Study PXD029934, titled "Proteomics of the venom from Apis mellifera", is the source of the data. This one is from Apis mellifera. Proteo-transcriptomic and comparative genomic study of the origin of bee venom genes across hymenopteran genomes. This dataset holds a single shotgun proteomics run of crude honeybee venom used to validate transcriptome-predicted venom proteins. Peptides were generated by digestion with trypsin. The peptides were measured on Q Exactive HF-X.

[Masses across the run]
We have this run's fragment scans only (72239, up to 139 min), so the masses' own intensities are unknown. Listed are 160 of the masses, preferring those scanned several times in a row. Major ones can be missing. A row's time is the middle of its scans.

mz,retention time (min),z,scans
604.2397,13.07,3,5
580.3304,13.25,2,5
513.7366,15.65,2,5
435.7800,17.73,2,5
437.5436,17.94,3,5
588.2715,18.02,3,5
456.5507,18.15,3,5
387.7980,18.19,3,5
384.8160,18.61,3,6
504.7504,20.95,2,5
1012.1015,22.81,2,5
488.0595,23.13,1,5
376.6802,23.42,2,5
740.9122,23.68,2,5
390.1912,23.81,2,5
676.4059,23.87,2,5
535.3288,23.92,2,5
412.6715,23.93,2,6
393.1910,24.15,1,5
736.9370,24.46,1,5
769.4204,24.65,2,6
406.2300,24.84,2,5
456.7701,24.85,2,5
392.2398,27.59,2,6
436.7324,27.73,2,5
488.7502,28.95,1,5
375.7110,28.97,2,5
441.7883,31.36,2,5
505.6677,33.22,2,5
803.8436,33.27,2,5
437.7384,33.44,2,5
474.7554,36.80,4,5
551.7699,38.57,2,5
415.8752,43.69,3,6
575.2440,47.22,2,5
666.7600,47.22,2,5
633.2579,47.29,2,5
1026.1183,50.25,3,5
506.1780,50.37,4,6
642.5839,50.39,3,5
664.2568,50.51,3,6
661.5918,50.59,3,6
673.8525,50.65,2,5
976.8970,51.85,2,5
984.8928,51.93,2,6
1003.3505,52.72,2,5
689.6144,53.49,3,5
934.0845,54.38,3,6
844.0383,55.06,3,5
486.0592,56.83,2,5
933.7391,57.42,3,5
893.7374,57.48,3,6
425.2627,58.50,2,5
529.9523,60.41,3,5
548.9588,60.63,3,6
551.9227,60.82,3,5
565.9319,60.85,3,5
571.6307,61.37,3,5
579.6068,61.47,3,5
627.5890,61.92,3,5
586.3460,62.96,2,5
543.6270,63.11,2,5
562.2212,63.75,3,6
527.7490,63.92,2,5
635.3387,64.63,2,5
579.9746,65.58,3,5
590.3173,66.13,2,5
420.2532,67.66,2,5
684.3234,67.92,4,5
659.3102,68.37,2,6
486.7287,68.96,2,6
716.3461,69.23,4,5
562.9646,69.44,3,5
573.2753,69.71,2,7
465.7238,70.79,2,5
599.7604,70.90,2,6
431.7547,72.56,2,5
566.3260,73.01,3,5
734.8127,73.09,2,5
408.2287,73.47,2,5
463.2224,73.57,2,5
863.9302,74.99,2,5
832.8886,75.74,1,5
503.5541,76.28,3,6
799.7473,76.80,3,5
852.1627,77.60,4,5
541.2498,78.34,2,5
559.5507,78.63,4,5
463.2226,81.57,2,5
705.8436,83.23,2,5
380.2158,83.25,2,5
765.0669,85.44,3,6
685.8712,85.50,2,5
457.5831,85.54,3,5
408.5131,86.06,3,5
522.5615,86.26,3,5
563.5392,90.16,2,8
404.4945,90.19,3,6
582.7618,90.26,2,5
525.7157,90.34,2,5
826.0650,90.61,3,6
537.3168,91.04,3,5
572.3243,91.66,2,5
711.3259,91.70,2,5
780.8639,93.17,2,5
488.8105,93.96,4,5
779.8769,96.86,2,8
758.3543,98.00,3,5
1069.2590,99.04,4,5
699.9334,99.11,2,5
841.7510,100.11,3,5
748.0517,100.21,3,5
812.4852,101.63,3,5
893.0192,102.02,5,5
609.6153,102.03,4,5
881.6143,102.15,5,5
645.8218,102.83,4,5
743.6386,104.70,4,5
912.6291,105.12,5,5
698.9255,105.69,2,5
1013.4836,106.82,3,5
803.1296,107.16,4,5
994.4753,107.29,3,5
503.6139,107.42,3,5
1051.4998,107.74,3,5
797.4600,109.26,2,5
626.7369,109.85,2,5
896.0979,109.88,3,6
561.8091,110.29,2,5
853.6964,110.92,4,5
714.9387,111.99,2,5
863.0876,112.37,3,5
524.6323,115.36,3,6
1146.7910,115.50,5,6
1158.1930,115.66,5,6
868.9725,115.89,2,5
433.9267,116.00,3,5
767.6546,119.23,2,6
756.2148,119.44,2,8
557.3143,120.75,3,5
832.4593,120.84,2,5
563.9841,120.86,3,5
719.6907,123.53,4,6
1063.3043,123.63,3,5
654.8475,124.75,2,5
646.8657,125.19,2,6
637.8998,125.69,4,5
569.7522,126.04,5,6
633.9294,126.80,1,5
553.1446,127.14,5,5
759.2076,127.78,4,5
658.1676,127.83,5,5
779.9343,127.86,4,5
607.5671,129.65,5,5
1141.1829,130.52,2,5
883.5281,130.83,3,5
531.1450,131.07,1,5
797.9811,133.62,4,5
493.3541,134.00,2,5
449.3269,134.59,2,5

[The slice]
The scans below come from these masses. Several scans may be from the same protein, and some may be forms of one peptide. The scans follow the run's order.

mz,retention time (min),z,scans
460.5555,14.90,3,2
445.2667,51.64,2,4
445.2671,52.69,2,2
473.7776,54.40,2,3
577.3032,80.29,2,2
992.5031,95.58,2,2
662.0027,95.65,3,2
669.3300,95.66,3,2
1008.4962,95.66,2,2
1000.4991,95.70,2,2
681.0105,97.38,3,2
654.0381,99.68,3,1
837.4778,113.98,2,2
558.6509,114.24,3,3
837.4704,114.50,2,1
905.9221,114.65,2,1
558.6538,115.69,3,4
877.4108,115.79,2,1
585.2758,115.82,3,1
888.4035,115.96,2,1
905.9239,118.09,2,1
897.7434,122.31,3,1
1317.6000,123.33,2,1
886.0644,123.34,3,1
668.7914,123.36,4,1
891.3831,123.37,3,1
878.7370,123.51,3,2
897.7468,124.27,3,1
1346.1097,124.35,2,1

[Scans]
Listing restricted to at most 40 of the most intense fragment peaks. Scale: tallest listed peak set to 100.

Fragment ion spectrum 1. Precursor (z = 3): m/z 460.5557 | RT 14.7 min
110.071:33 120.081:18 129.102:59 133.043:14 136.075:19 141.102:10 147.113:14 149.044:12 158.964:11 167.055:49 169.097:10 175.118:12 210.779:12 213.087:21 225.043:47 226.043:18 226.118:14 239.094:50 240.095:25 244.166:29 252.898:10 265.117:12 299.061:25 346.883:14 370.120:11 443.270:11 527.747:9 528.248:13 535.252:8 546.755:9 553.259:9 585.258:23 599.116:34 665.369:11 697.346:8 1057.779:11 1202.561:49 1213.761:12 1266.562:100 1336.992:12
Possible identities: {"IPDEKNEM(ox)YPK": "likely, 70%"}
Annotated peaks: 129.102 [y1-18], 136.075 [immonium Y], 147.113 [y1], 244.166 [y2], 527.747 [y8^2], 553.259 [y9-64^2], 585.258 [y9^2], 697.346 [b6], 1202.561 [y10-64], 1266.562 [y10]

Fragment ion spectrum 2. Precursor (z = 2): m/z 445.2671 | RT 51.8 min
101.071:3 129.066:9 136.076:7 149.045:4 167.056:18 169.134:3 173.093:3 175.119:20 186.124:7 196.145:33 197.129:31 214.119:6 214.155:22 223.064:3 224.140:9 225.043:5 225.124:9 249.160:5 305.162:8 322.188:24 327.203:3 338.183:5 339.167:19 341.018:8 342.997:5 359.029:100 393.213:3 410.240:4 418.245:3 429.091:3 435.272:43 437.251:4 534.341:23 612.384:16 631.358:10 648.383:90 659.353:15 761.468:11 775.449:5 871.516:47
Possible identities: {"QINVIFR": "confident, 98%"}
Annotated peaks: 101.071 [a1], 175.119 [y1], 186.124 [internal NV-28], 214.119 [internal NV], 214.155 [a2], 224.140 [b2-18], 225.124 [b2-17], 305.162 [y2-17], 322.188 [y2], 327.203 [internal INV], 338.183 [b3-18], 339.167 [b3-17], 418.245 [y3-17], 435.272 [y3], 437.251 [b4-18], 534.341 [y4], 631.358 [y5-17], 648.383 [y5], 761.468 [y6]

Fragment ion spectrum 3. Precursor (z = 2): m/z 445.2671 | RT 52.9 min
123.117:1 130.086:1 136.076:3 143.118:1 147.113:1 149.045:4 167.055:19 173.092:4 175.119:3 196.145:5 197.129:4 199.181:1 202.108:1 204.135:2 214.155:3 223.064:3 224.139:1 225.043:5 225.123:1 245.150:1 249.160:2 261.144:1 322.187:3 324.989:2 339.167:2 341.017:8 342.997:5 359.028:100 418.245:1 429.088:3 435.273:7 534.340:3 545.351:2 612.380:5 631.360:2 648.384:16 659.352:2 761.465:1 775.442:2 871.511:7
The same precursor as scan 2. Shared peaks include that scan's y1, y2, y3, y4, y5 and y6.
Possible identities: {"QINVIFR": "confident, 99%"}
Annotated peaks: 175.119 [y1], 214.155 [a2], 224.139 [b2-18], 225.123 [b2-17], 322.187 [y2], 339.167 [b3-17], 418.245 [y3-17], 435.273 [y3], 534.340 [y4], 631.360 [y5-17], 648.384 [y5], 761.465 [y6]

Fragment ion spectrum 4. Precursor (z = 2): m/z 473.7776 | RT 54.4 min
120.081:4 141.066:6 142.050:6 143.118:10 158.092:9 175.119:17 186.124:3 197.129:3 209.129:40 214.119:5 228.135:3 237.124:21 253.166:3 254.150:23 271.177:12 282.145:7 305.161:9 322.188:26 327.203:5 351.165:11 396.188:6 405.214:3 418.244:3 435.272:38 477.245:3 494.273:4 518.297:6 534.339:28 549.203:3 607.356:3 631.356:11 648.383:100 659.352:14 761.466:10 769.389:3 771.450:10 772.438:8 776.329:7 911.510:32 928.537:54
Against scan 2, the neutral mass is about 57.02 Da heavier. Recurring here: scan 2's y1, y2, y3, y4, y5 and y6.
Possible identities: {"(cam)-QINVIFR": "probable, 85%"}
Annotated peaks: 120.081 [immonium F], 158.092 [a1], 175.119 [y1], 186.124 [internal NV-28], 214.119 [internal NV], 228.135 [internal IN], 271.177 [a2], 282.145 [b2-17], 305.161 [y2-17], 322.188 [y2], 327.203 [internal INV], 396.188 [b3-17], 418.244 [y3-17], 435.272 [y3], 494.273 [b4-18], 534.339 [y4], 607.356 [b5-18], 631.356 [y5-17], 648.383 [y5], 761.466 [y6], 772.438 [b6]

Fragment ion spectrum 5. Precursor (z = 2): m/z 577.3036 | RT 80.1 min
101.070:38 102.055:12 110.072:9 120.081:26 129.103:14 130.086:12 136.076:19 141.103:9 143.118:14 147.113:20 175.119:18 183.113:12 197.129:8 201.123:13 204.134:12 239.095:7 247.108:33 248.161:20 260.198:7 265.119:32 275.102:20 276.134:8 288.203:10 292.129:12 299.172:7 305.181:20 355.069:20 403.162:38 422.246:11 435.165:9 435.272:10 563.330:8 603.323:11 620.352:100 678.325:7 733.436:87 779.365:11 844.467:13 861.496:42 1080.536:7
Possible identities: {"EYQLGQFLR": "confident, 99%"}
Annotated peaks: 101.070 [immonium Q], 102.055 [a1], 120.081 [immonium F], 136.076 [immonium Y], 175.119 [y1], 265.119 [a2], 275.102 [b2-18], 276.134 [internal QF], 288.203 [y2], 292.129 [internal YQ], 299.172 [internal QLG], 403.162 [b3-18], 435.272 [y3], 563.330 [y4], 603.323 [y5-17], 620.352 [y5], 733.436 [y6], 844.467 [y7-17], 861.496 [y7]

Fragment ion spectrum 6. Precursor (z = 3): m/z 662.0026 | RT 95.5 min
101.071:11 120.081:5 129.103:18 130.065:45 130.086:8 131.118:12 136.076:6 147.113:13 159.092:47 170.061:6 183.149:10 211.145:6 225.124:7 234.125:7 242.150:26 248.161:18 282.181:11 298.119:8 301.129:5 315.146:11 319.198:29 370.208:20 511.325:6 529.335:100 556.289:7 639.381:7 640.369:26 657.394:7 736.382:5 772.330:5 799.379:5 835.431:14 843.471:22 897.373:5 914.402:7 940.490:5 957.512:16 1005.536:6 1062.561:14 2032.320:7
Possible identities: {"LQQWNEDLNWQPIATK": "confident, 99%"}
Annotated peaks: 101.071 [immonium Q], 129.103 [y1-18], 130.086 [y1-17], 147.113 [y1], 159.092 [immonium W], 183.149 [internal PI-28], 211.145 [internal PI], 225.124 [b2-17], 242.150 [b2], 248.161 [y2], 282.181 [internal PIA], 301.129 [internal WN], 315.146 [internal QW], 319.198 [y3], 370.208 [b3], 511.325 [y5-18], 529.335 [y5], 556.289 [b4], 639.381 [y6-18], 640.369 [y6-17], 657.394 [y6], 799.379 [b6], 843.471 [y7], 897.373 [b7-17], 914.402 [b7], 940.490 [y8-17], 957.512 [y8]

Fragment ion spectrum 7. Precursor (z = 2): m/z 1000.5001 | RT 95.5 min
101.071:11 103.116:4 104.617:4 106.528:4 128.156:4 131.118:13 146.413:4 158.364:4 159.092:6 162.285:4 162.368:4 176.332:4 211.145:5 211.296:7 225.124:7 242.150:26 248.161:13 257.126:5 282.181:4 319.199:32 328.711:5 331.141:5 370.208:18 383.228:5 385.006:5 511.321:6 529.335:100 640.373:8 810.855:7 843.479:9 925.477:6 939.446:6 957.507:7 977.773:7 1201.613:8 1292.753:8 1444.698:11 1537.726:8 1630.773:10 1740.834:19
Possible identities: unassigned

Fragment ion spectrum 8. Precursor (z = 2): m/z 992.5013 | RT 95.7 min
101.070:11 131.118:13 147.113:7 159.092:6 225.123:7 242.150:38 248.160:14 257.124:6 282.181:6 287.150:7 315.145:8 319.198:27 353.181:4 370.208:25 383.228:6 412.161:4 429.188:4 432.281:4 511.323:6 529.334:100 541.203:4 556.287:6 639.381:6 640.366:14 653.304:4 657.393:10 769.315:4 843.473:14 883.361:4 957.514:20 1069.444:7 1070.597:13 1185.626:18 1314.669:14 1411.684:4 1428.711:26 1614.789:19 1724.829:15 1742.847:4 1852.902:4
Same neutral mass as scan 6, at another charge and at about the same time. Recurring here: that scan's b4, y1, y2, y3, y5, y6, y7 and y8.
Possible identities: {"LQQWNEDLNWQPIATK": "confident, 99%"}
Annotated peaks: 101.070 [immonium Q], 147.113 [y1], 159.092 [immonium W], 225.123 [b2-17], 242.150 [b2], 248.160 [y2], 257.124 [internal QQ], 282.181 [internal PIA], 287.150 [internal QW-28], 315.145 [internal QW], 319.198 [y3], 353.181 [b3-17], 370.208 [b3], 383.228 [internal PIAT], 429.188 [internal QWN], 432.281 [y4], 511.323 [y5-18], 529.334 [y5], 556.287 [b4], 639.381 [y6-18], 640.366 [y6-17], 653.304 [b5-17], 657.393 [y6], 843.473 [y7], 957.514 [y8], 1070.597 [y9], 1185.626 [y10], 1314.669 [y11], 1411.684 [y12-17], 1428.711 [y12], 1614.789 [y13], 1724.829 [y14-18], 1742.847 [y14], 1852.902 [y15-18]

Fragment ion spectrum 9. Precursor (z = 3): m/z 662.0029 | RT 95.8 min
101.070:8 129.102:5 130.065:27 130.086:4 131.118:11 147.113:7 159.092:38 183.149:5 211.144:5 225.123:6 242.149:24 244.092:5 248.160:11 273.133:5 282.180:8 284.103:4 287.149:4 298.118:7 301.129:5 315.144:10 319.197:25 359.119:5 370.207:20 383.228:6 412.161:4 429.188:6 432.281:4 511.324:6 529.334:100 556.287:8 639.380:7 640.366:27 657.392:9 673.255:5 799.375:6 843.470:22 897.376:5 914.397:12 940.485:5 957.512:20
Same precursor as scan 6 and at about the same time. Shared peaks include that scan's b7, y1, y2, y3, y5, y6, y7 and y8.
Possible identities: {"LQQWNEDLNWQPIATK": "confident, 99%"}
Annotated peaks: 101.070 [immonium Q], 129.102 [y1-18], 130.086 [y1-17], 147.113 [y1], 159.092 [immonium W], 183.149 [internal PI-28], 211.144 [internal PI], 225.123 [b2-17], 242.149 [b2], 244.092 [internal NE], 248.160 [y2], 273.133 [internal WN-28], 282.180 [internal PIA], 287.149 [internal QW-28], 301.129 [internal WN], 315.144 [internal QW], 319.197 [y3], 359.119 [internal NED], 370.207 [b3], 383.228 [internal PIAT], 429.188 [internal QWN], 432.281 [y4], 511.324 [y5-18], 529.334 [y5], 556.287 [b4], 639.380 [y6-18], 640.366 [y6-17], 657.392 [y6], 799.375 [b6], 843.470 [y7], 897.376 [b7-17], 914.397 [b7], 940.485 [y8-17], 957.512 [y8]

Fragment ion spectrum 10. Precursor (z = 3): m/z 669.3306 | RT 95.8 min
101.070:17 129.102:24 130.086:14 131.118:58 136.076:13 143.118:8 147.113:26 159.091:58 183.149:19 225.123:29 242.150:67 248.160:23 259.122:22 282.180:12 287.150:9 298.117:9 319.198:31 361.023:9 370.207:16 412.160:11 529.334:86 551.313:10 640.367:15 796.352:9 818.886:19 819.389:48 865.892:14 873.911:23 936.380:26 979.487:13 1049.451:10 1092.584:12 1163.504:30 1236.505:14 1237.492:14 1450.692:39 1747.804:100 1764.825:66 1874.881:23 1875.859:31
Relative to scan 8, this peptide measures about 21.98 Da heavier. Recurring here: scan 8's b2, b3, y1, y2, y3 and y5. Shifted by that mass: that scan's y12 to 1450.692, y14 to 1764.825.
Possible identities: {"LQQWNEDLNWQPIATK plus a sodium ion in place of a proton (+21.982 Da), site not determined": "probable, 90%"}
Annotated peaks: 101.070 [immonium Q], 129.102 [y1-18], 130.086 [y1-17], 147.113 [y1], 159.091 [immonium W], 225.123 [b2-17], 242.150 [b2], 248.160 [y2], 282.180 [internal PIA], 319.198 [y3], 370.207 [b3], 529.334 [y5], 640.367 [y6-17], 818.886 [y13^2], 873.911 [y14-18^2], 936.380 [b7], 1163.504 [b9], 1450.692 [y12], 1747.804 [y14-17], 1764.825 [y14], 1874.881 [y15-18], 1875.859 [y15-17]

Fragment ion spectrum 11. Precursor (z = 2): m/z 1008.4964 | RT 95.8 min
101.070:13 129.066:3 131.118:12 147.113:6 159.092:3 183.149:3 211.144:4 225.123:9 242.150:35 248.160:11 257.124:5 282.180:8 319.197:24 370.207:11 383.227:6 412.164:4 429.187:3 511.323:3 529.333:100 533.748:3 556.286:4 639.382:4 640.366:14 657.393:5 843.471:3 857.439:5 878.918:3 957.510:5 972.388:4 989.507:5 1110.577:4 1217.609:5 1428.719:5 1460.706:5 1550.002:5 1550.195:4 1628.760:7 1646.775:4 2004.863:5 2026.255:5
Possible identities: {"LQQWNEDLNW(diox)QPIATK": "unlikely, 35%"}
Annotated peaks: 101.070 [immonium Q], 147.113 [y1], 159.092 [immonium W], 183.149 [internal PI-28], 211.144 [internal PI], 225.123 [b2-17], 242.150 [b2], 248.160 [y2], 257.124 [internal QQ], 282.180 [internal PIA], 319.197 [y3], 370.207 [b3], 383.227 [internal PIAT], 429.187 [internal QWN], 511.323 [y5-18], 529.333 [y5], 556.286 [b4], 639.382 [y6-18], 640.366 [y6-17], 657.393 [y6], 878.918 [y14-18^2], 989.507 [y8], 1217.609 [y10], 1460.706 [y12], 1628.760 [y13-18], 1646.775 [y13]

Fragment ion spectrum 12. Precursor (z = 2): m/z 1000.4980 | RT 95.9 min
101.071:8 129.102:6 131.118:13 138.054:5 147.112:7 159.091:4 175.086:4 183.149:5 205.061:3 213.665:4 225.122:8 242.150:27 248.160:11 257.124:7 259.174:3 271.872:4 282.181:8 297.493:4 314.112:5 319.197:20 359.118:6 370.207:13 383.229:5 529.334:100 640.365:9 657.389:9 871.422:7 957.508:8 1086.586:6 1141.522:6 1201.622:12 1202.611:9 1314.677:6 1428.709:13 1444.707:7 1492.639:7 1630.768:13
Relative to scan 8, the neutral mass is about 15.99 Da heavier. The peaks in common include scan 8's b2, b3, y1, y2, y3, y5 and y6. Shifted by that mass: scan 8's y9 to 1086.586, y10 to 1201.622, y12 to 1444.707, y13 to 1630.768.
Possible identities: {"LQQWNEDLNW(ox)QPIATK": "possible, 60%", "LQQW(ox)NEDLNWQPIATK": "unlikely, 10%"}
The fragments leave the site open.
Annotated peaks, assuming the first: 101.071 [immonium Q], 129.102 [y1-18], 147.112 [y1], 159.091 [immonium W], 225.122 [b2-17], 242.150 [b2], 248.160 [y2], 257.124 [internal QQ], 282.181 [internal PIA], 319.197 [y3], 359.118 [internal NED], 370.207 [b3], 383.229 [internal PIAT], 529.334 [y5], 640.365 [y6-17], 657.389 [y6], 871.422 [y14-17^2], 1086.586 [y9], 1141.522 [b9], 1201.622 [y10], 1444.707 [y12], 1630.768 [y13]

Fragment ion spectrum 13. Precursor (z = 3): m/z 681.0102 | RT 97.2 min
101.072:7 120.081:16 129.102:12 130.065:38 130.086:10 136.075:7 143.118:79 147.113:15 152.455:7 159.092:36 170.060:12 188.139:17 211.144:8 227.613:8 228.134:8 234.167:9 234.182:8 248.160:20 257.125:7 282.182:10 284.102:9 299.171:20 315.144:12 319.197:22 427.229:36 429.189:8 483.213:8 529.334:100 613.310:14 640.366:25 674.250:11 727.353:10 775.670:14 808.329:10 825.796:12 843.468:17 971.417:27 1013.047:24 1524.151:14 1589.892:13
Against scan 8, the neutral mass is about 57.02 Da heavier. Shared peaks include scan 8's y1, y2, y3, y5 and y7. Shifted by that mass: scan 8's b2 to 299.171, b3 to 427.229, b4 to 613.310.
Possible identities: {"(cam)-LQQWNEDLNWQPIATK": "likely, 75%"}
Annotated peaks: 101.072 [immonium Q], 129.102 [y1-18], 130.086 [y1-17], 143.118 [a1], 147.113 [y1], 159.092 [immonium W], 211.144 [internal PI], 228.134 [internal LN], 248.160 [y2], 257.125 [internal QQ], 282.182 [internal PIA], 299.171 [b2], 315.144 [internal QW], 319.197 [y3], 427.229 [b3], 429.189 [internal QWN], 529.334 [y5], 613.310 [b4], 640.366 [y6-17], 727.353 [b5], 843.468 [y7], 971.417 [b7]

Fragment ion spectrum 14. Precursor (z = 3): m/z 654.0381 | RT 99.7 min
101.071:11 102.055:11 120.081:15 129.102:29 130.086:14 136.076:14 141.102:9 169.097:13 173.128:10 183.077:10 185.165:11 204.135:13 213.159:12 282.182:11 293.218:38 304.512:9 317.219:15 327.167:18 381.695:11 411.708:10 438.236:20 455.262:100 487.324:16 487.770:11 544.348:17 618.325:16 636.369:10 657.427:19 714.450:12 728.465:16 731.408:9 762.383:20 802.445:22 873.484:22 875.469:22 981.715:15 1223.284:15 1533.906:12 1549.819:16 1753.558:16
Possible identities: {"TK(cam)M(ox)SLQLVLAALYPPNK": "possible, 50%", "(cam)-TKM(ox)SLQLVLAALYPPNK": "unlikely, 20%"}
The fragments leave the site open.
Annotated peaks, assuming the first: 101.071 [immonium Q], 129.102 [y1-18], 130.086 [y1-17], 136.076 [immonium Y], 185.165 [internal LV-28], 213.159 [internal LV], 381.695 [b6^2], 438.236 [b7^2], 455.262 [y4], 487.770 [b8^2], 618.325 [y5], 731.408 [y6], 762.383 [b6], 802.445 [y7], 873.484 [y8], 875.469 [b7]

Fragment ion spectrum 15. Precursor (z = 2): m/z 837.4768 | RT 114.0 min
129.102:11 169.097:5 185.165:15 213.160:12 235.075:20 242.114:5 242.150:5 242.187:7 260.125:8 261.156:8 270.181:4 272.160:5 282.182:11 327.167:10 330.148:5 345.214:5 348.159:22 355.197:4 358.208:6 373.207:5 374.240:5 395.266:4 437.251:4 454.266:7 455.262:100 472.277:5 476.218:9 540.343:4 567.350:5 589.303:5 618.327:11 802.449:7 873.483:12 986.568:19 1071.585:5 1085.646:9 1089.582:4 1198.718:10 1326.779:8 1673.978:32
Possible identities: {"M(ox)SLQLVLAALYPPNK": "probable, 90%"}
Annotated peaks: 129.102 [y1-18], 185.165 [internal LV-28], 213.160 [internal LV], 235.075 [b2], 242.150 [internal LQ], 261.156 [y2], 330.148 [b3-18], 348.159 [b3], 358.208 [y3], 437.251 [y4-18], 455.262 [y4], 476.218 [b4], 589.303 [b5], 618.327 [y5], 802.449 [y7], 873.483 [y8], 986.568 [y9], 1085.646 [y10], 1198.718 [y11], 1326.779 [y12]

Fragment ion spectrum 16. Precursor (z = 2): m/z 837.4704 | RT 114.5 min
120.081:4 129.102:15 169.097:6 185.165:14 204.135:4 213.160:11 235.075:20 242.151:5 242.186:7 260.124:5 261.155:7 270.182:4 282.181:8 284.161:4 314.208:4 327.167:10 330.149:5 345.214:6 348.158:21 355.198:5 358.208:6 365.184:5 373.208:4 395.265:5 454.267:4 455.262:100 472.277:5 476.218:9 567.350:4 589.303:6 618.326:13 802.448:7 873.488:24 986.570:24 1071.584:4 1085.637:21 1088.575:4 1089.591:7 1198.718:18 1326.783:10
Same precursor as scan 15. Shared peaks include scan 15's y4, y5, y7, y8, y9, y10, y11 and y12.
Possible identities: {"M(ox)SLQLVLAALYPPNK": "confident, 99%"}
Annotated peaks: 129.102 [y1-18], 185.165 [internal LV-28], 213.160 [internal LV], 235.075 [b2], 242.151 [internal LQ], 261.155 [y2], 284.161 [b3-64], 330.149 [b3-18], 348.158 [b3], 358.208 [y3], 455.262 [y4], 476.218 [b4], 589.303 [b5], 618.326 [y5], 802.448 [y7], 873.488 [y8], 986.570 [y9], 1085.637 [y10], 1198.718 [y11], 1326.783 [y12]

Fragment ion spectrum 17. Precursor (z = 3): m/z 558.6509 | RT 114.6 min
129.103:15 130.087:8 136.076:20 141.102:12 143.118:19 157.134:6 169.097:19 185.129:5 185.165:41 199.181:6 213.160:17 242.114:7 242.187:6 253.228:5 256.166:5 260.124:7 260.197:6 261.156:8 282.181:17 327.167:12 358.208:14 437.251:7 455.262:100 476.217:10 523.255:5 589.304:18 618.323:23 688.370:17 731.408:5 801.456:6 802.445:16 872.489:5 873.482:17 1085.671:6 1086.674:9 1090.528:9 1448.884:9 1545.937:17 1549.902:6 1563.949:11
Same neutral mass as scan 16, in a different charge state and at about the same time. Recurring here: scan 16's b4, b5, y2, y3, y4, y5, y7 and y8.
Possible identities: {"M(ox)SLQLVLAALYPPNK": "confident, 99%"}
Annotated peaks: 129.103 [y1-18], 130.087 [y1-17], 136.076 [immonium Y], 157.134 [internal LA-28], 185.129 [internal LA], 185.165 [internal LV-28], 213.160 [internal LV], 256.166 [internal LAA], 261.156 [y2], 358.208 [y3], 437.251 [y4-18], 455.262 [y4], 476.217 [b4], 589.304 [b5], 618.323 [y5], 688.370 [b6], 731.408 [y6], 801.456 [b7], 802.445 [y7], 872.489 [b8], 873.482 [y8]

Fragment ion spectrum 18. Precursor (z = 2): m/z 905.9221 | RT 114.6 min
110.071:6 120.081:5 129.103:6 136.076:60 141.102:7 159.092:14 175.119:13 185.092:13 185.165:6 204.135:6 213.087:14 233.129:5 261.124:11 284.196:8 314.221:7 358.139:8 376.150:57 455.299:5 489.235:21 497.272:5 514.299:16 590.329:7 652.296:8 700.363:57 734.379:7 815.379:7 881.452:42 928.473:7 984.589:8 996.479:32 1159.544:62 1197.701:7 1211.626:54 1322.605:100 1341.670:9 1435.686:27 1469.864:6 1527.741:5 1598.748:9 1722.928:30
Possible identities: no confident match

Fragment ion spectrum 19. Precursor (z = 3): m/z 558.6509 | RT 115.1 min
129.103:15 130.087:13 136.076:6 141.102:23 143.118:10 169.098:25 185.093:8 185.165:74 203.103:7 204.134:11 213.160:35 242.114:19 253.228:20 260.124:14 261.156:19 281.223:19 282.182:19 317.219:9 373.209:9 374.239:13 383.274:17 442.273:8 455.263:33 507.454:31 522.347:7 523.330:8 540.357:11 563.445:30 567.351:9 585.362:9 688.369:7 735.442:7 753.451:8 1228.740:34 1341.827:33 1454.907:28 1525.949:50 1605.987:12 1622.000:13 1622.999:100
The same precursor as scan 17. Shared peaks include scan 17's b6, y2 and y4.
Possible identities: {"M(ox)SLQLVLAALYPPNK": "possible, 60%"}
Annotated peaks: 129.103 [y1-18], 130.087 [y1-17], 136.076 [immonium Y], 261.156 [y2], 455.263 [y4], 688.369 [b6]

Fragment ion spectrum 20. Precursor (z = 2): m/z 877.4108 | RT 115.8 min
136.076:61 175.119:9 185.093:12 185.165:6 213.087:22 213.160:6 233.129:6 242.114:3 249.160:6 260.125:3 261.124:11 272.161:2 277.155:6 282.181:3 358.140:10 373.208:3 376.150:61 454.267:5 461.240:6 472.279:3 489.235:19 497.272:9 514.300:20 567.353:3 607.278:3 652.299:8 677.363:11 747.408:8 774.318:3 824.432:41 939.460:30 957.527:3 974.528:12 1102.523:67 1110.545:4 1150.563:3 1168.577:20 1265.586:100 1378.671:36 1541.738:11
Possible identities: {"DPYLYYDFYPLER": "confident, 99%"}
Annotated peaks: 136.076 [immonium Y], 175.119 [y1], 185.093 [a2], 213.087 [b2], 233.129 [internal PY-28], 249.160 [internal YL-28], 261.124 [internal PY], 277.155 [internal YL], 358.140 [b3-18], 376.150 [b3], 461.240 [a4], 489.235 [b4], 497.272 [y4-17], 514.300 [y4], 652.299 [b5], 677.363 [y5], 824.432 [y6], 939.460 [y7], 1102.523 [y8], 1265.586 [y9], 1378.671 [y10], 1541.738 [y11]

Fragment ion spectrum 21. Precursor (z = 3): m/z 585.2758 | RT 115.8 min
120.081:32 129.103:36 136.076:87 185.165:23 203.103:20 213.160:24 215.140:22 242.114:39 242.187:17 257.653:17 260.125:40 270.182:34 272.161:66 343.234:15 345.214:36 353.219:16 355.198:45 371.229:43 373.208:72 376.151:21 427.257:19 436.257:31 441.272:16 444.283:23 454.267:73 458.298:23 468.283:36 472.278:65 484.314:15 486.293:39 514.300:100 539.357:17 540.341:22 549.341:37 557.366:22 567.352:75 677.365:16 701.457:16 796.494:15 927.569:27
The same neutral mass as scan 20, at another charge and at about the same time. Recurring here: that scan's b3, y4 and y5.
Possible identities: {"DPYLYYDFYPLER": "probable, 90%"}
Annotated peaks: 120.081 [immonium F], 136.076 [immonium Y], 257.653 [y4^2], 376.151 [b3], 514.300 [y4], 677.365 [y5]

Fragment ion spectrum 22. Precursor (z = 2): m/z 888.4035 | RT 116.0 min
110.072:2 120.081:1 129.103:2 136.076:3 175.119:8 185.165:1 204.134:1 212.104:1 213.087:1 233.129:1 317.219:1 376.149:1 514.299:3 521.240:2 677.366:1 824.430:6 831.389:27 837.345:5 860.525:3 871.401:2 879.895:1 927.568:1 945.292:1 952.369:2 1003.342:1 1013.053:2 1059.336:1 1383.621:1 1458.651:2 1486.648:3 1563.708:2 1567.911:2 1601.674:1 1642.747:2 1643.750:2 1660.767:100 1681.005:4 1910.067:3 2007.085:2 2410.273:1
Compared with scan 20, this peptide measures about 21.99 Da heavier. Shared peaks include that scan's b2, b3, y1, y4, y5 and y6. Moved by the same mass: that scan's y11 to 1563.708.
Possible identities: {"DPYLYYDFYPLER + a sodium ion in place of a proton (+21.982 Da) (site open)": "probable, 90%"}
Annotated peaks: 120.081 [immonium F], 136.076 [immonium Y], 175.119 [y1], 213.087 [b2], 376.149 [b3], 514.299 [y4], 677.366 [y5], 824.430 [y6], 837.345 [internal PYLYYD(na)], 879.895 [precursor-17^2], 952.369 [b7], 1383.621 [y10-17], 1563.708 [y11], 1601.674 [b12], 1642.747 [y12-18], 1643.750 [y12-17], 1660.767 [y12]

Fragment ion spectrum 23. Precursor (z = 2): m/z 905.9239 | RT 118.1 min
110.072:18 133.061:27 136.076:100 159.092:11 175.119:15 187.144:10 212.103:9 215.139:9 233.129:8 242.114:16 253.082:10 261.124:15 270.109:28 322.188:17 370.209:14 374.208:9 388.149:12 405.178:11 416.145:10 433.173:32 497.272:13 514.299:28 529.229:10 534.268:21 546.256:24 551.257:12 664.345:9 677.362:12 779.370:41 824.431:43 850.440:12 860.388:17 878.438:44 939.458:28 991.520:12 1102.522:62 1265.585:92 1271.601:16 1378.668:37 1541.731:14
Compared with scan 20, this peptide measures about 57.03 Da heavier. Shared peaks include that scan's y4, y5, y6, y7, y8, y9, y10 and y11. Shifted by that mass: scan 20's b2 to 270.109, b3 to 433.173, b4 to 546.256.
Possible identities: {"D(cam)PYLYYDFYPLER": "possible, 55%", "(cam)-DPYLYYDFYPLER": "unlikely, 15%"}
The fragments leave the site open.
Annotated peaks, assuming the first: 136.076 [immonium Y], 175.119 [y1], 233.129 [internal PY-28], 242.114 [a2], 261.124 [internal PY], 270.109 [b2], 374.208 [internal PYL], 405.178 [a3], 433.173 [b3], 497.272 [y4-17], 514.299 [y4], 546.256 [b4], 677.362 [y5], 824.431 [y6], 939.458 [y7], 1102.522 [y8], 1265.585 [y9], 1378.668 [y10], 1541.731 [y11]

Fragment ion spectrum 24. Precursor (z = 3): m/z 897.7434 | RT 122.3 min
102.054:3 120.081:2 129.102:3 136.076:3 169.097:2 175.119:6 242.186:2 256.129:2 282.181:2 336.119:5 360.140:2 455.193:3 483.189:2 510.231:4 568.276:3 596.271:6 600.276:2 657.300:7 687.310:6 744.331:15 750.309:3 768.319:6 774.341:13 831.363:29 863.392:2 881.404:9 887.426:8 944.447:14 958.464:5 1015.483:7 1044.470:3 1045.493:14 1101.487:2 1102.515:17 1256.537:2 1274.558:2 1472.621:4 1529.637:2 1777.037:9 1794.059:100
Possible identities: no confident match

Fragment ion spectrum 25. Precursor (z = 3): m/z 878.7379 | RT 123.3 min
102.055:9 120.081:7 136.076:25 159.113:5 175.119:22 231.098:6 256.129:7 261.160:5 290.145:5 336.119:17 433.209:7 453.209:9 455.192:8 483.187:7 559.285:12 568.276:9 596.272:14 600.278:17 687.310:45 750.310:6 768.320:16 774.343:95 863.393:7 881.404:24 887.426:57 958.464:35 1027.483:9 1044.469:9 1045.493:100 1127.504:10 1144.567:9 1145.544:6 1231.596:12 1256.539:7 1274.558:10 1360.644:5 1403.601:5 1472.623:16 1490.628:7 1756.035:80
Possible identities: {"YGDFLGDIYTEESVSALSSFYDR": "confident, 99%"}
Annotated peaks: 102.055 [immonium E], 120.081 [immonium F], 136.076 [immonium Y], 175.119 [y1], 231.098 [internal TE], 261.160 [internal FL], 290.145 [y2], 336.119 [b3], 433.209 [internal GDFL], 453.209 [y3], 455.192 [a4], 483.187 [b4], 568.276 [a5], 596.272 [b5], 600.278 [y4], 687.310 [y5], 750.310 [b7-18], 768.320 [b7], 774.343 [y6], 863.393 [b8-18], 881.404 [b8], 887.426 [y7], 958.464 [y8], 1027.483 [y9-18], 1044.469 [b9], 1045.493 [y9], 1127.504 [b10-18], 1144.567 [y10], 1231.596 [y11], 1256.539 [b11-18], 1274.558 [b11], 1360.644 [y12], 1403.601 [b12], 1472.623 [b13-18], 1490.628 [b13]

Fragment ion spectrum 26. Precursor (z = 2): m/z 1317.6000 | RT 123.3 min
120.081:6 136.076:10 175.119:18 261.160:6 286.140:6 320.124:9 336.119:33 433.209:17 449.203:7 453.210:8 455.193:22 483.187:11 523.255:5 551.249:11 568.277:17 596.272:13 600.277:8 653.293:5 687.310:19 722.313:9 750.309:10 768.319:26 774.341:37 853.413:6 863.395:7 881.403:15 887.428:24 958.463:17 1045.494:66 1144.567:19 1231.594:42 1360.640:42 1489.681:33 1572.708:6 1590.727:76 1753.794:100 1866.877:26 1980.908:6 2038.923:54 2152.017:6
The same neutral mass as scan 25, in a different charge state and at about the same time. Shared peaks include that scan's y5, y6, y7, y8, y9, y10, y11 and y12.
Possible identities: {"YGDFLGDIYTEESVSALSSFYDR": "confident, 99%"}
Annotated peaks: 120.081 [immonium F], 136.076 [immonium Y], 175.119 [y1], 261.160 [internal FL], 286.140 [internal LGD], 320.124 [internal GDF], 336.119 [b3], 433.209 [internal GDFL], 449.203 [internal GDIY], 453.210 [y3], 455.193 [a4], 483.187 [b4], 568.277 [a5], 596.272 [b5], 600.277 [y4], 653.293 [b6], 687.310 [y5], 750.309 [b7-18], 768.319 [b7], 774.341 [y6], 853.413 [a8], 863.395 [b8-18], 881.403 [b8], 887.428 [y7], 958.463 [y8], 1045.494 [y9], 1144.567 [y10], 1231.594 [y11], 1360.640 [y12], 1489.681 [y13], 1572.708 [y14-18], 1590.727 [y14], 1753.794 [y15], 1866.877 [y16], 2038.923 [y18], 2152.017 [y19]

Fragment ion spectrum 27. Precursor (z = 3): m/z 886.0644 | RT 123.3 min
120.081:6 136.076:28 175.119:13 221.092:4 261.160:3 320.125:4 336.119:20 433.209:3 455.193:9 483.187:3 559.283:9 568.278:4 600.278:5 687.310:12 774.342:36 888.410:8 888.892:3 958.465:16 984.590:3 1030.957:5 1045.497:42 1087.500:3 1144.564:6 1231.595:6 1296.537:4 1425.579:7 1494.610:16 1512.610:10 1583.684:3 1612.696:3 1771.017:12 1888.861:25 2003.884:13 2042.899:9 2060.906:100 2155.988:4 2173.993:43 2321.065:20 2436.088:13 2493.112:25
Relative to scan 25, this peptide measures about 21.98 Da heavier. The peaks in common include scan 25's y1, y4, y5, y6, y8, y9, y10 and y11. Shifted by that mass: scan 25's b11 to 1296.537, b12 to 1425.579, b13 to 1512.610.
Possible identities: {"YGDFLGDIYTEESVSALSSFYDR with a sodium ion in place of a proton (+21.982 Da) (unlocalised)": "probable, 90%"}
Annotated peaks: 120.081 [immonium F], 136.076 [immonium Y], 175.119 [y1], 221.092 [b2], 261.160 [internal FL], 320.125 [internal GDF], 336.119 [b3], 433.209 [internal GDFL], 455.193 [a4], 483.187 [b4], 600.278 [y4], 687.310 [y5], 774.342 [y6], 958.465 [y8], 1030.957 [y18^2], 1045.497 [y9], 1087.500 [y19^2], 1144.564 [y10], 1231.595 [y11], 1296.537 [b11], 1425.579 [b12], 1494.610 [b13-18], 1512.610 [b13], 1888.861 [y16], 2003.884 [y17], 2042.899 [y18-18], 2060.906 [y18], 2155.988 [y19-18], 2173.993 [y19], 2321.065 [y20], 2436.088 [y21], 2493.112 [y22]

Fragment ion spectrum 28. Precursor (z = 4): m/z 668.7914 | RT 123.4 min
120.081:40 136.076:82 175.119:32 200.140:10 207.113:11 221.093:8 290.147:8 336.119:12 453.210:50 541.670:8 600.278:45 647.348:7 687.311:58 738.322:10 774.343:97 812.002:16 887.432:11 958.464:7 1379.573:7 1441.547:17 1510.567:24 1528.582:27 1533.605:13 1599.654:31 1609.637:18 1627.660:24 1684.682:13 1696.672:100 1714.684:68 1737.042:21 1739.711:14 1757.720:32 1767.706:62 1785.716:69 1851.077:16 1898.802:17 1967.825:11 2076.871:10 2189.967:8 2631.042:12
Relative to scan 25, this peptide measures about 37.94 Da heavier. The peaks in common include scan 25's y1, y2, y3, y4, y5, y6, y7 and y8. Moved by the same mass: scan 25's b12 to 1441.547, b13 to 1528.582.
Possible identities: {"YGDFLGDIYTEESVSALSSFYDR with a calcium ion in place of two protons (+37.947 Da); the site is not settled": "probable, 90%"}
Annotated peaks: 120.081 [immonium F], 136.076 [immonium Y], 175.119 [y1], 221.093 [b2], 290.147 [y2], 336.119 [b3], 453.210 [y3], 600.278 [y4], 687.311 [y5], 774.343 [y6], 887.432 [y7], 958.464 [y8], 1441.547 [b12], 1510.567 [b13-18], 1528.582 [b13], 1599.654 [a14], 1609.637 [b14-18], 1627.660 [b14], 1696.672 [b15-18], 1714.684 [b15], 1757.720 [a16], 1767.706 [b16-18], 1785.716 [b16], 1898.802 [b17], 1967.825 [b18-18], 2076.871 [y18], 2189.967 [y19]

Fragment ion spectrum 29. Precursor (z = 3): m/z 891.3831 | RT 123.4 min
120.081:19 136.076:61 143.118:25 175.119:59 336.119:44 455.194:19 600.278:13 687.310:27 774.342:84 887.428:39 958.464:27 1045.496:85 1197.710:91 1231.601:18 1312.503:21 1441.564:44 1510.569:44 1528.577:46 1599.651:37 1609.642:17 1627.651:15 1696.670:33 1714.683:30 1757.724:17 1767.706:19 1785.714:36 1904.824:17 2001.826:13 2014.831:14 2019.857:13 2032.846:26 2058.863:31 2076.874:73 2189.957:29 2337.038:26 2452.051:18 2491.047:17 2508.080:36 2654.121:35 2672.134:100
Same neutral mass as scan 28, at another charge and at about the same time. The peaks in common include that scan's y1, y4, y5, y6, y7, y8, y18 and y19.
Possible identities: {"YGDFLGDIYTEESVSALSSFYDR plus a calcium ion in place of two protons (+37.947 Da), site not determined": "probable, 90%"}
Annotated peaks: 120.081 [immonium F], 136.076 [immonium Y], 175.119 [y1], 336.119 [b3], 600.278 [y4], 687.310 [y5], 774.342 [y6], 887.428 [y7], 958.464 [y8], 1045.496 [y9], 1231.601 [y11], 1312.503 [b11], 1510.569 [b13-18], 1528.577 [b13], 1599.651 [a14], 1609.642 [b14-18], 1627.651 [b14], 1696.670 [b15-18], 1714.683 [b15], 1757.724 [a16], 1767.706 [b16-18], 1785.714 [b16], 1904.824 [y16], 2001.826 [y17-18], 2019.857 [y17], 2058.863 [y18-18], 2076.874 [y18], 2189.957 [y19], 2337.038 [y20], 2452.051 [y21], 2491.047 [y22-18], 2672.134 [precursor]

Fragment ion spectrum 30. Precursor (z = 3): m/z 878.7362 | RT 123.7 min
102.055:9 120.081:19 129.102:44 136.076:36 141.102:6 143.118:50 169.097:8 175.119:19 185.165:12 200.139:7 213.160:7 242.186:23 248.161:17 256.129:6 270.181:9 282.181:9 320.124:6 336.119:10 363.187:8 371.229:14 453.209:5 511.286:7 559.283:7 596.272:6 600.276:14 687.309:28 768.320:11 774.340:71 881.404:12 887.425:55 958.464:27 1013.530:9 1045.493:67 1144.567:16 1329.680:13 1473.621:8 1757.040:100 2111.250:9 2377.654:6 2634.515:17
The same neutral mass as scan 26, in a different charge state and at about the same time. Recurring here: scan 26's y3, y4, y5, y6, y7, y8, y9 and y10.
Possible identities: {"YGDFLGDIYTEESVSALSSFYDR": "confident, 99%"}
Annotated peaks: 102.055 [immonium E], 120.081 [immonium F], 136.076 [immonium Y], 175.119 [y1], 320.124 [internal GDF], 336.119 [b3], 371.229 [internal VSAL], 453.209 [y3], 596.272 [b5], 600.276 [y4], 687.309 [y5], 768.320 [b7], 774.340 [y6], 881.404 [b8], 887.425 [y7], 958.464 [y8], 1045.493 [y9], 1144.567 [y10]

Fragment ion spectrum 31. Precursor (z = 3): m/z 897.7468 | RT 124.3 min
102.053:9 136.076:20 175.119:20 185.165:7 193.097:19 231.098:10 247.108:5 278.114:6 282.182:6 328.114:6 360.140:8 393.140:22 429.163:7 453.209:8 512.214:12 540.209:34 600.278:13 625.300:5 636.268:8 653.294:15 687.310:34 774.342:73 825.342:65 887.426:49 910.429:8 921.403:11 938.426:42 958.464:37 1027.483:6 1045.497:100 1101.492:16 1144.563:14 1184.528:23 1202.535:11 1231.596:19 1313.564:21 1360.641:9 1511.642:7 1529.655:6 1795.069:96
Relative to scan 25, the neutral mass is about 57.03 Da heavier. Shared peaks include scan 25's y5, y6, y7, y8, y9, y10, y11 and y12. Shifted by that mass: that scan's b3 to 393.140, b4 to 540.209, b5 to 653.294, b7 to 825.342, b8 to 938.426.
Possible identities: {"(cam)-YGDFLGDIYTEESVSALSSFYDR": "possible, 55%", "YGD(cam)FLGDIYTEESVSALSSFYDR": "unlikely, 10%"}
The fragments leave the site open.
Annotated peaks, assuming the first: 136.076 [immonium Y], 175.119 [y1], 193.097 [a1], 231.098 [internal TE], 278.114 [b2], 360.140 [internal TEE], 393.140 [b3], 453.209 [y3], 512.214 [a4], 540.209 [b4], 600.278 [y4], 625.300 [a5], 653.294 [b5], 687.310 [y5], 774.342 [y6], 825.342 [b7], 887.426 [y7], 910.429 [a8], 938.426 [b8], 958.464 [y8], 1027.483 [y9-18], 1045.497 [y9], 1101.492 [b9], 1144.563 [y10], 1184.528 [b10-18], 1202.535 [b10], 1231.596 [y11], 1313.564 [b11-18], 1360.641 [y12], 1529.655 [b13-18]

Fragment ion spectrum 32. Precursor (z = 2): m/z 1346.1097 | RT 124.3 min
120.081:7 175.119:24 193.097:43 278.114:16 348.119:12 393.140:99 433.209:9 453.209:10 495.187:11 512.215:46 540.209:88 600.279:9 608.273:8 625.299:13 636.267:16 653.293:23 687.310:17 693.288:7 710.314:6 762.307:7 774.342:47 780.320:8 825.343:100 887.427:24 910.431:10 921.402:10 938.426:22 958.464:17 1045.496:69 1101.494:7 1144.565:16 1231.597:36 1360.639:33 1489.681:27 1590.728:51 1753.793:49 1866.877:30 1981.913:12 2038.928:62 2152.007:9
Against scan 25, the neutral mass is about 57.01 Da heavier. The peaks in common include scan 25's y5, y6, y7, y8, y9, y10, y11 and y12. Moved by the same mass: scan 25's b3 to 393.140, b4 to 540.209, b5 to 653.293, b7 to 825.343, b8 to 938.426.
Possible identities: {"(cam)-YGDFLGDIYTEESVSALSSFYDR": "likely, 65%"}
Annotated peaks: 120.081 [immonium F], 175.119 [y1], 193.097 [a1], 278.114 [b2], 393.140 [b3], 433.209 [internal GDFL], 453.209 [y3], 512.215 [a4], 540.209 [b4], 600.279 [y4], 625.299 [a5], 653.293 [b5], 687.310 [y5], 710.314 [b6], 774.342 [y6], 825.343 [b7], 887.427 [y7], 910.431 [a8], 938.426 [b8], 958.464 [y8], 1045.496 [y9], 1101.494 [b9], 1144.565 [y10], 1231.597 [y11], 1360.639 [y12], 1489.681 [y13], 1590.728 [y14], 1753.793 [y15], 1866.877 [y16], 1981.913 [y17], 2038.928 [y18], 2152.007 [y19]

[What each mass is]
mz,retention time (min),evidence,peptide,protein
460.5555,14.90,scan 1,IPDEKNEM(ox)YPK (uncertain),"Venom acid phosphatase Acph-1 (Q5BLY5), if the peptide is right"
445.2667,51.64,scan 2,QINVIFR,Venom acid phosphatase Acph-1 (Q5BLY5)
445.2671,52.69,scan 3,QINVIFR,Venom acid phosphatase Acph-1 (Q5BLY5)
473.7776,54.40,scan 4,(cam)-QINVIFR,Venom acid phosphatase Acph-1 (Q5BLY5)
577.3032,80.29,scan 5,EYQLGQFLR,Venom acid phosphatase Acph-1 (Q5BLY5)
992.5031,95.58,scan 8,LQQWNEDLNWQPIATK,Venom acid phosphatase Acph-1 (Q5BLY5)
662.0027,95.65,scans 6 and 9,LQQWNEDLNWQPIATK,Venom acid phosphatase Acph-1 (Q5BLY5)
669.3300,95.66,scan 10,"LQQWNEDLNWQPIATK, carrying a sodium ion in place of a proton (+21.982 Da) at an undetermined site",Venom acid phosphatase Acph-1 (Q5BLY5)
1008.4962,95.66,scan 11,LQQWNEDLNW(diox)QPIATK (only a guess),"Venom acid phosphatase Acph-1 (Q5BLY5), if the peptide is right"
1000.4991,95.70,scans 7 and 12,LQQWNEDLNW(ox)QPIATK (uncertain),"Venom acid phosphatase Acph-1 (Q5BLY5), if the peptide is right"
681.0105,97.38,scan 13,(cam)-LQQWNEDLNWQPIATK (uncertain),"Venom acid phosphatase Acph-1 (Q5BLY5), if the peptide is right"
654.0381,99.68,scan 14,TK(cam)M(ox)SLQLVLAALYPPNK (uncertain),"Venom acid phosphatase Acph-1 (Q5BLY5), if the peptide is right"
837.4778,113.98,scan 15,M(ox)SLQLVLAALYPPNK,Venom acid phosphatase Acph-1 (Q5BLY5)
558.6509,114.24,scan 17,M(ox)SLQLVLAALYPPNK,Venom acid phosphatase Acph-1 (Q5BLY5)
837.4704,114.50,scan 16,M(ox)SLQLVLAALYPPNK,Venom acid phosphatase Acph-1 (Q5BLY5)
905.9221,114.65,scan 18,no label,-
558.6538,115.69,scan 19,M(ox)SLQLVLAALYPPNK (uncertain),"Venom acid phosphatase Acph-1 (Q5BLY5), if the peptide is right"
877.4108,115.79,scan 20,DPYLYYDFYPLER,Venom acid phosphatase Acph-1 (Q5BLY5)
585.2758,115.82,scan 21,DPYLYYDFYPLER,Venom acid phosphatase Acph-1 (Q5BLY5)
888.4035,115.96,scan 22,"DPYLYYDFYPLER, carrying a sodium ion in place of a proton (+21.982 Da) at an undetermined site",Venom acid phosphatase Acph-1 (Q5BLY5)
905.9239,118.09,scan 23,D(cam)PYLYYDFYPLER (uncertain),"Venom acid phosphatase Acph-1 (Q5BLY5), if the peptide is right"
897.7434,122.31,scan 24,no label,-
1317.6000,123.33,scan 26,YGDFLGDIYTEESVSALSSFYDR,Venom acid phosphatase Acph-1 (Q5BLY5)
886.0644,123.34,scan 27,YGDFLGDIYTEESVSALSSFYDR with a sodium ion in place of a proton (+21.982 Da) (unlocalised),Venom acid phosphatase Acph-1 (Q5BLY5)
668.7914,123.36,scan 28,YGDFLGDIYTEESVSALSSFYDR + a calcium ion in place of two protons (+37.947 Da) (site open),Venom acid phosphatase Acph-1 (Q5BLY5)
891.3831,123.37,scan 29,"YGDFLGDIYTEESVSALSSFYDR, carrying a calcium ion in place of two protons (+37.947 Da) at an undetermined site",Venom acid phosphatase Acph-1 (Q5BLY5)
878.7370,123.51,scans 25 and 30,YGDFLGDIYTEESVSALSSFYDR,Venom acid phosphatase Acph-1 (Q5BLY5)
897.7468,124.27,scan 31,(cam)-YGDFLGDIYTEESVSALSSFYDR (uncertain),"Venom acid phosphatase Acph-1 (Q5BLY5), if the peptide is right"
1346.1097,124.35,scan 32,(cam)-YGDFLGDIYTEESVSALSSFYDR (uncertain),"Venom acid phosphatase Acph-1 (Q5BLY5), if the peptide is right"

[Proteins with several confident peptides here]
- Scans 2, 3, 4, 5, 6, 8, 9, 10, 15, 16, 17, 20, 21, 22, 25, 26, 27, 28, 29 and 30: 6 peptides of Venom acid phosphatase Acph-1 (Q5BLY5). These scans cover residues 19-25, 41-53, 64-72, 75-97 and 100-130 of its 388 residues. Scans 1, 11, 12, 13, 14, 19, 23, 31 and 32 may belong here too.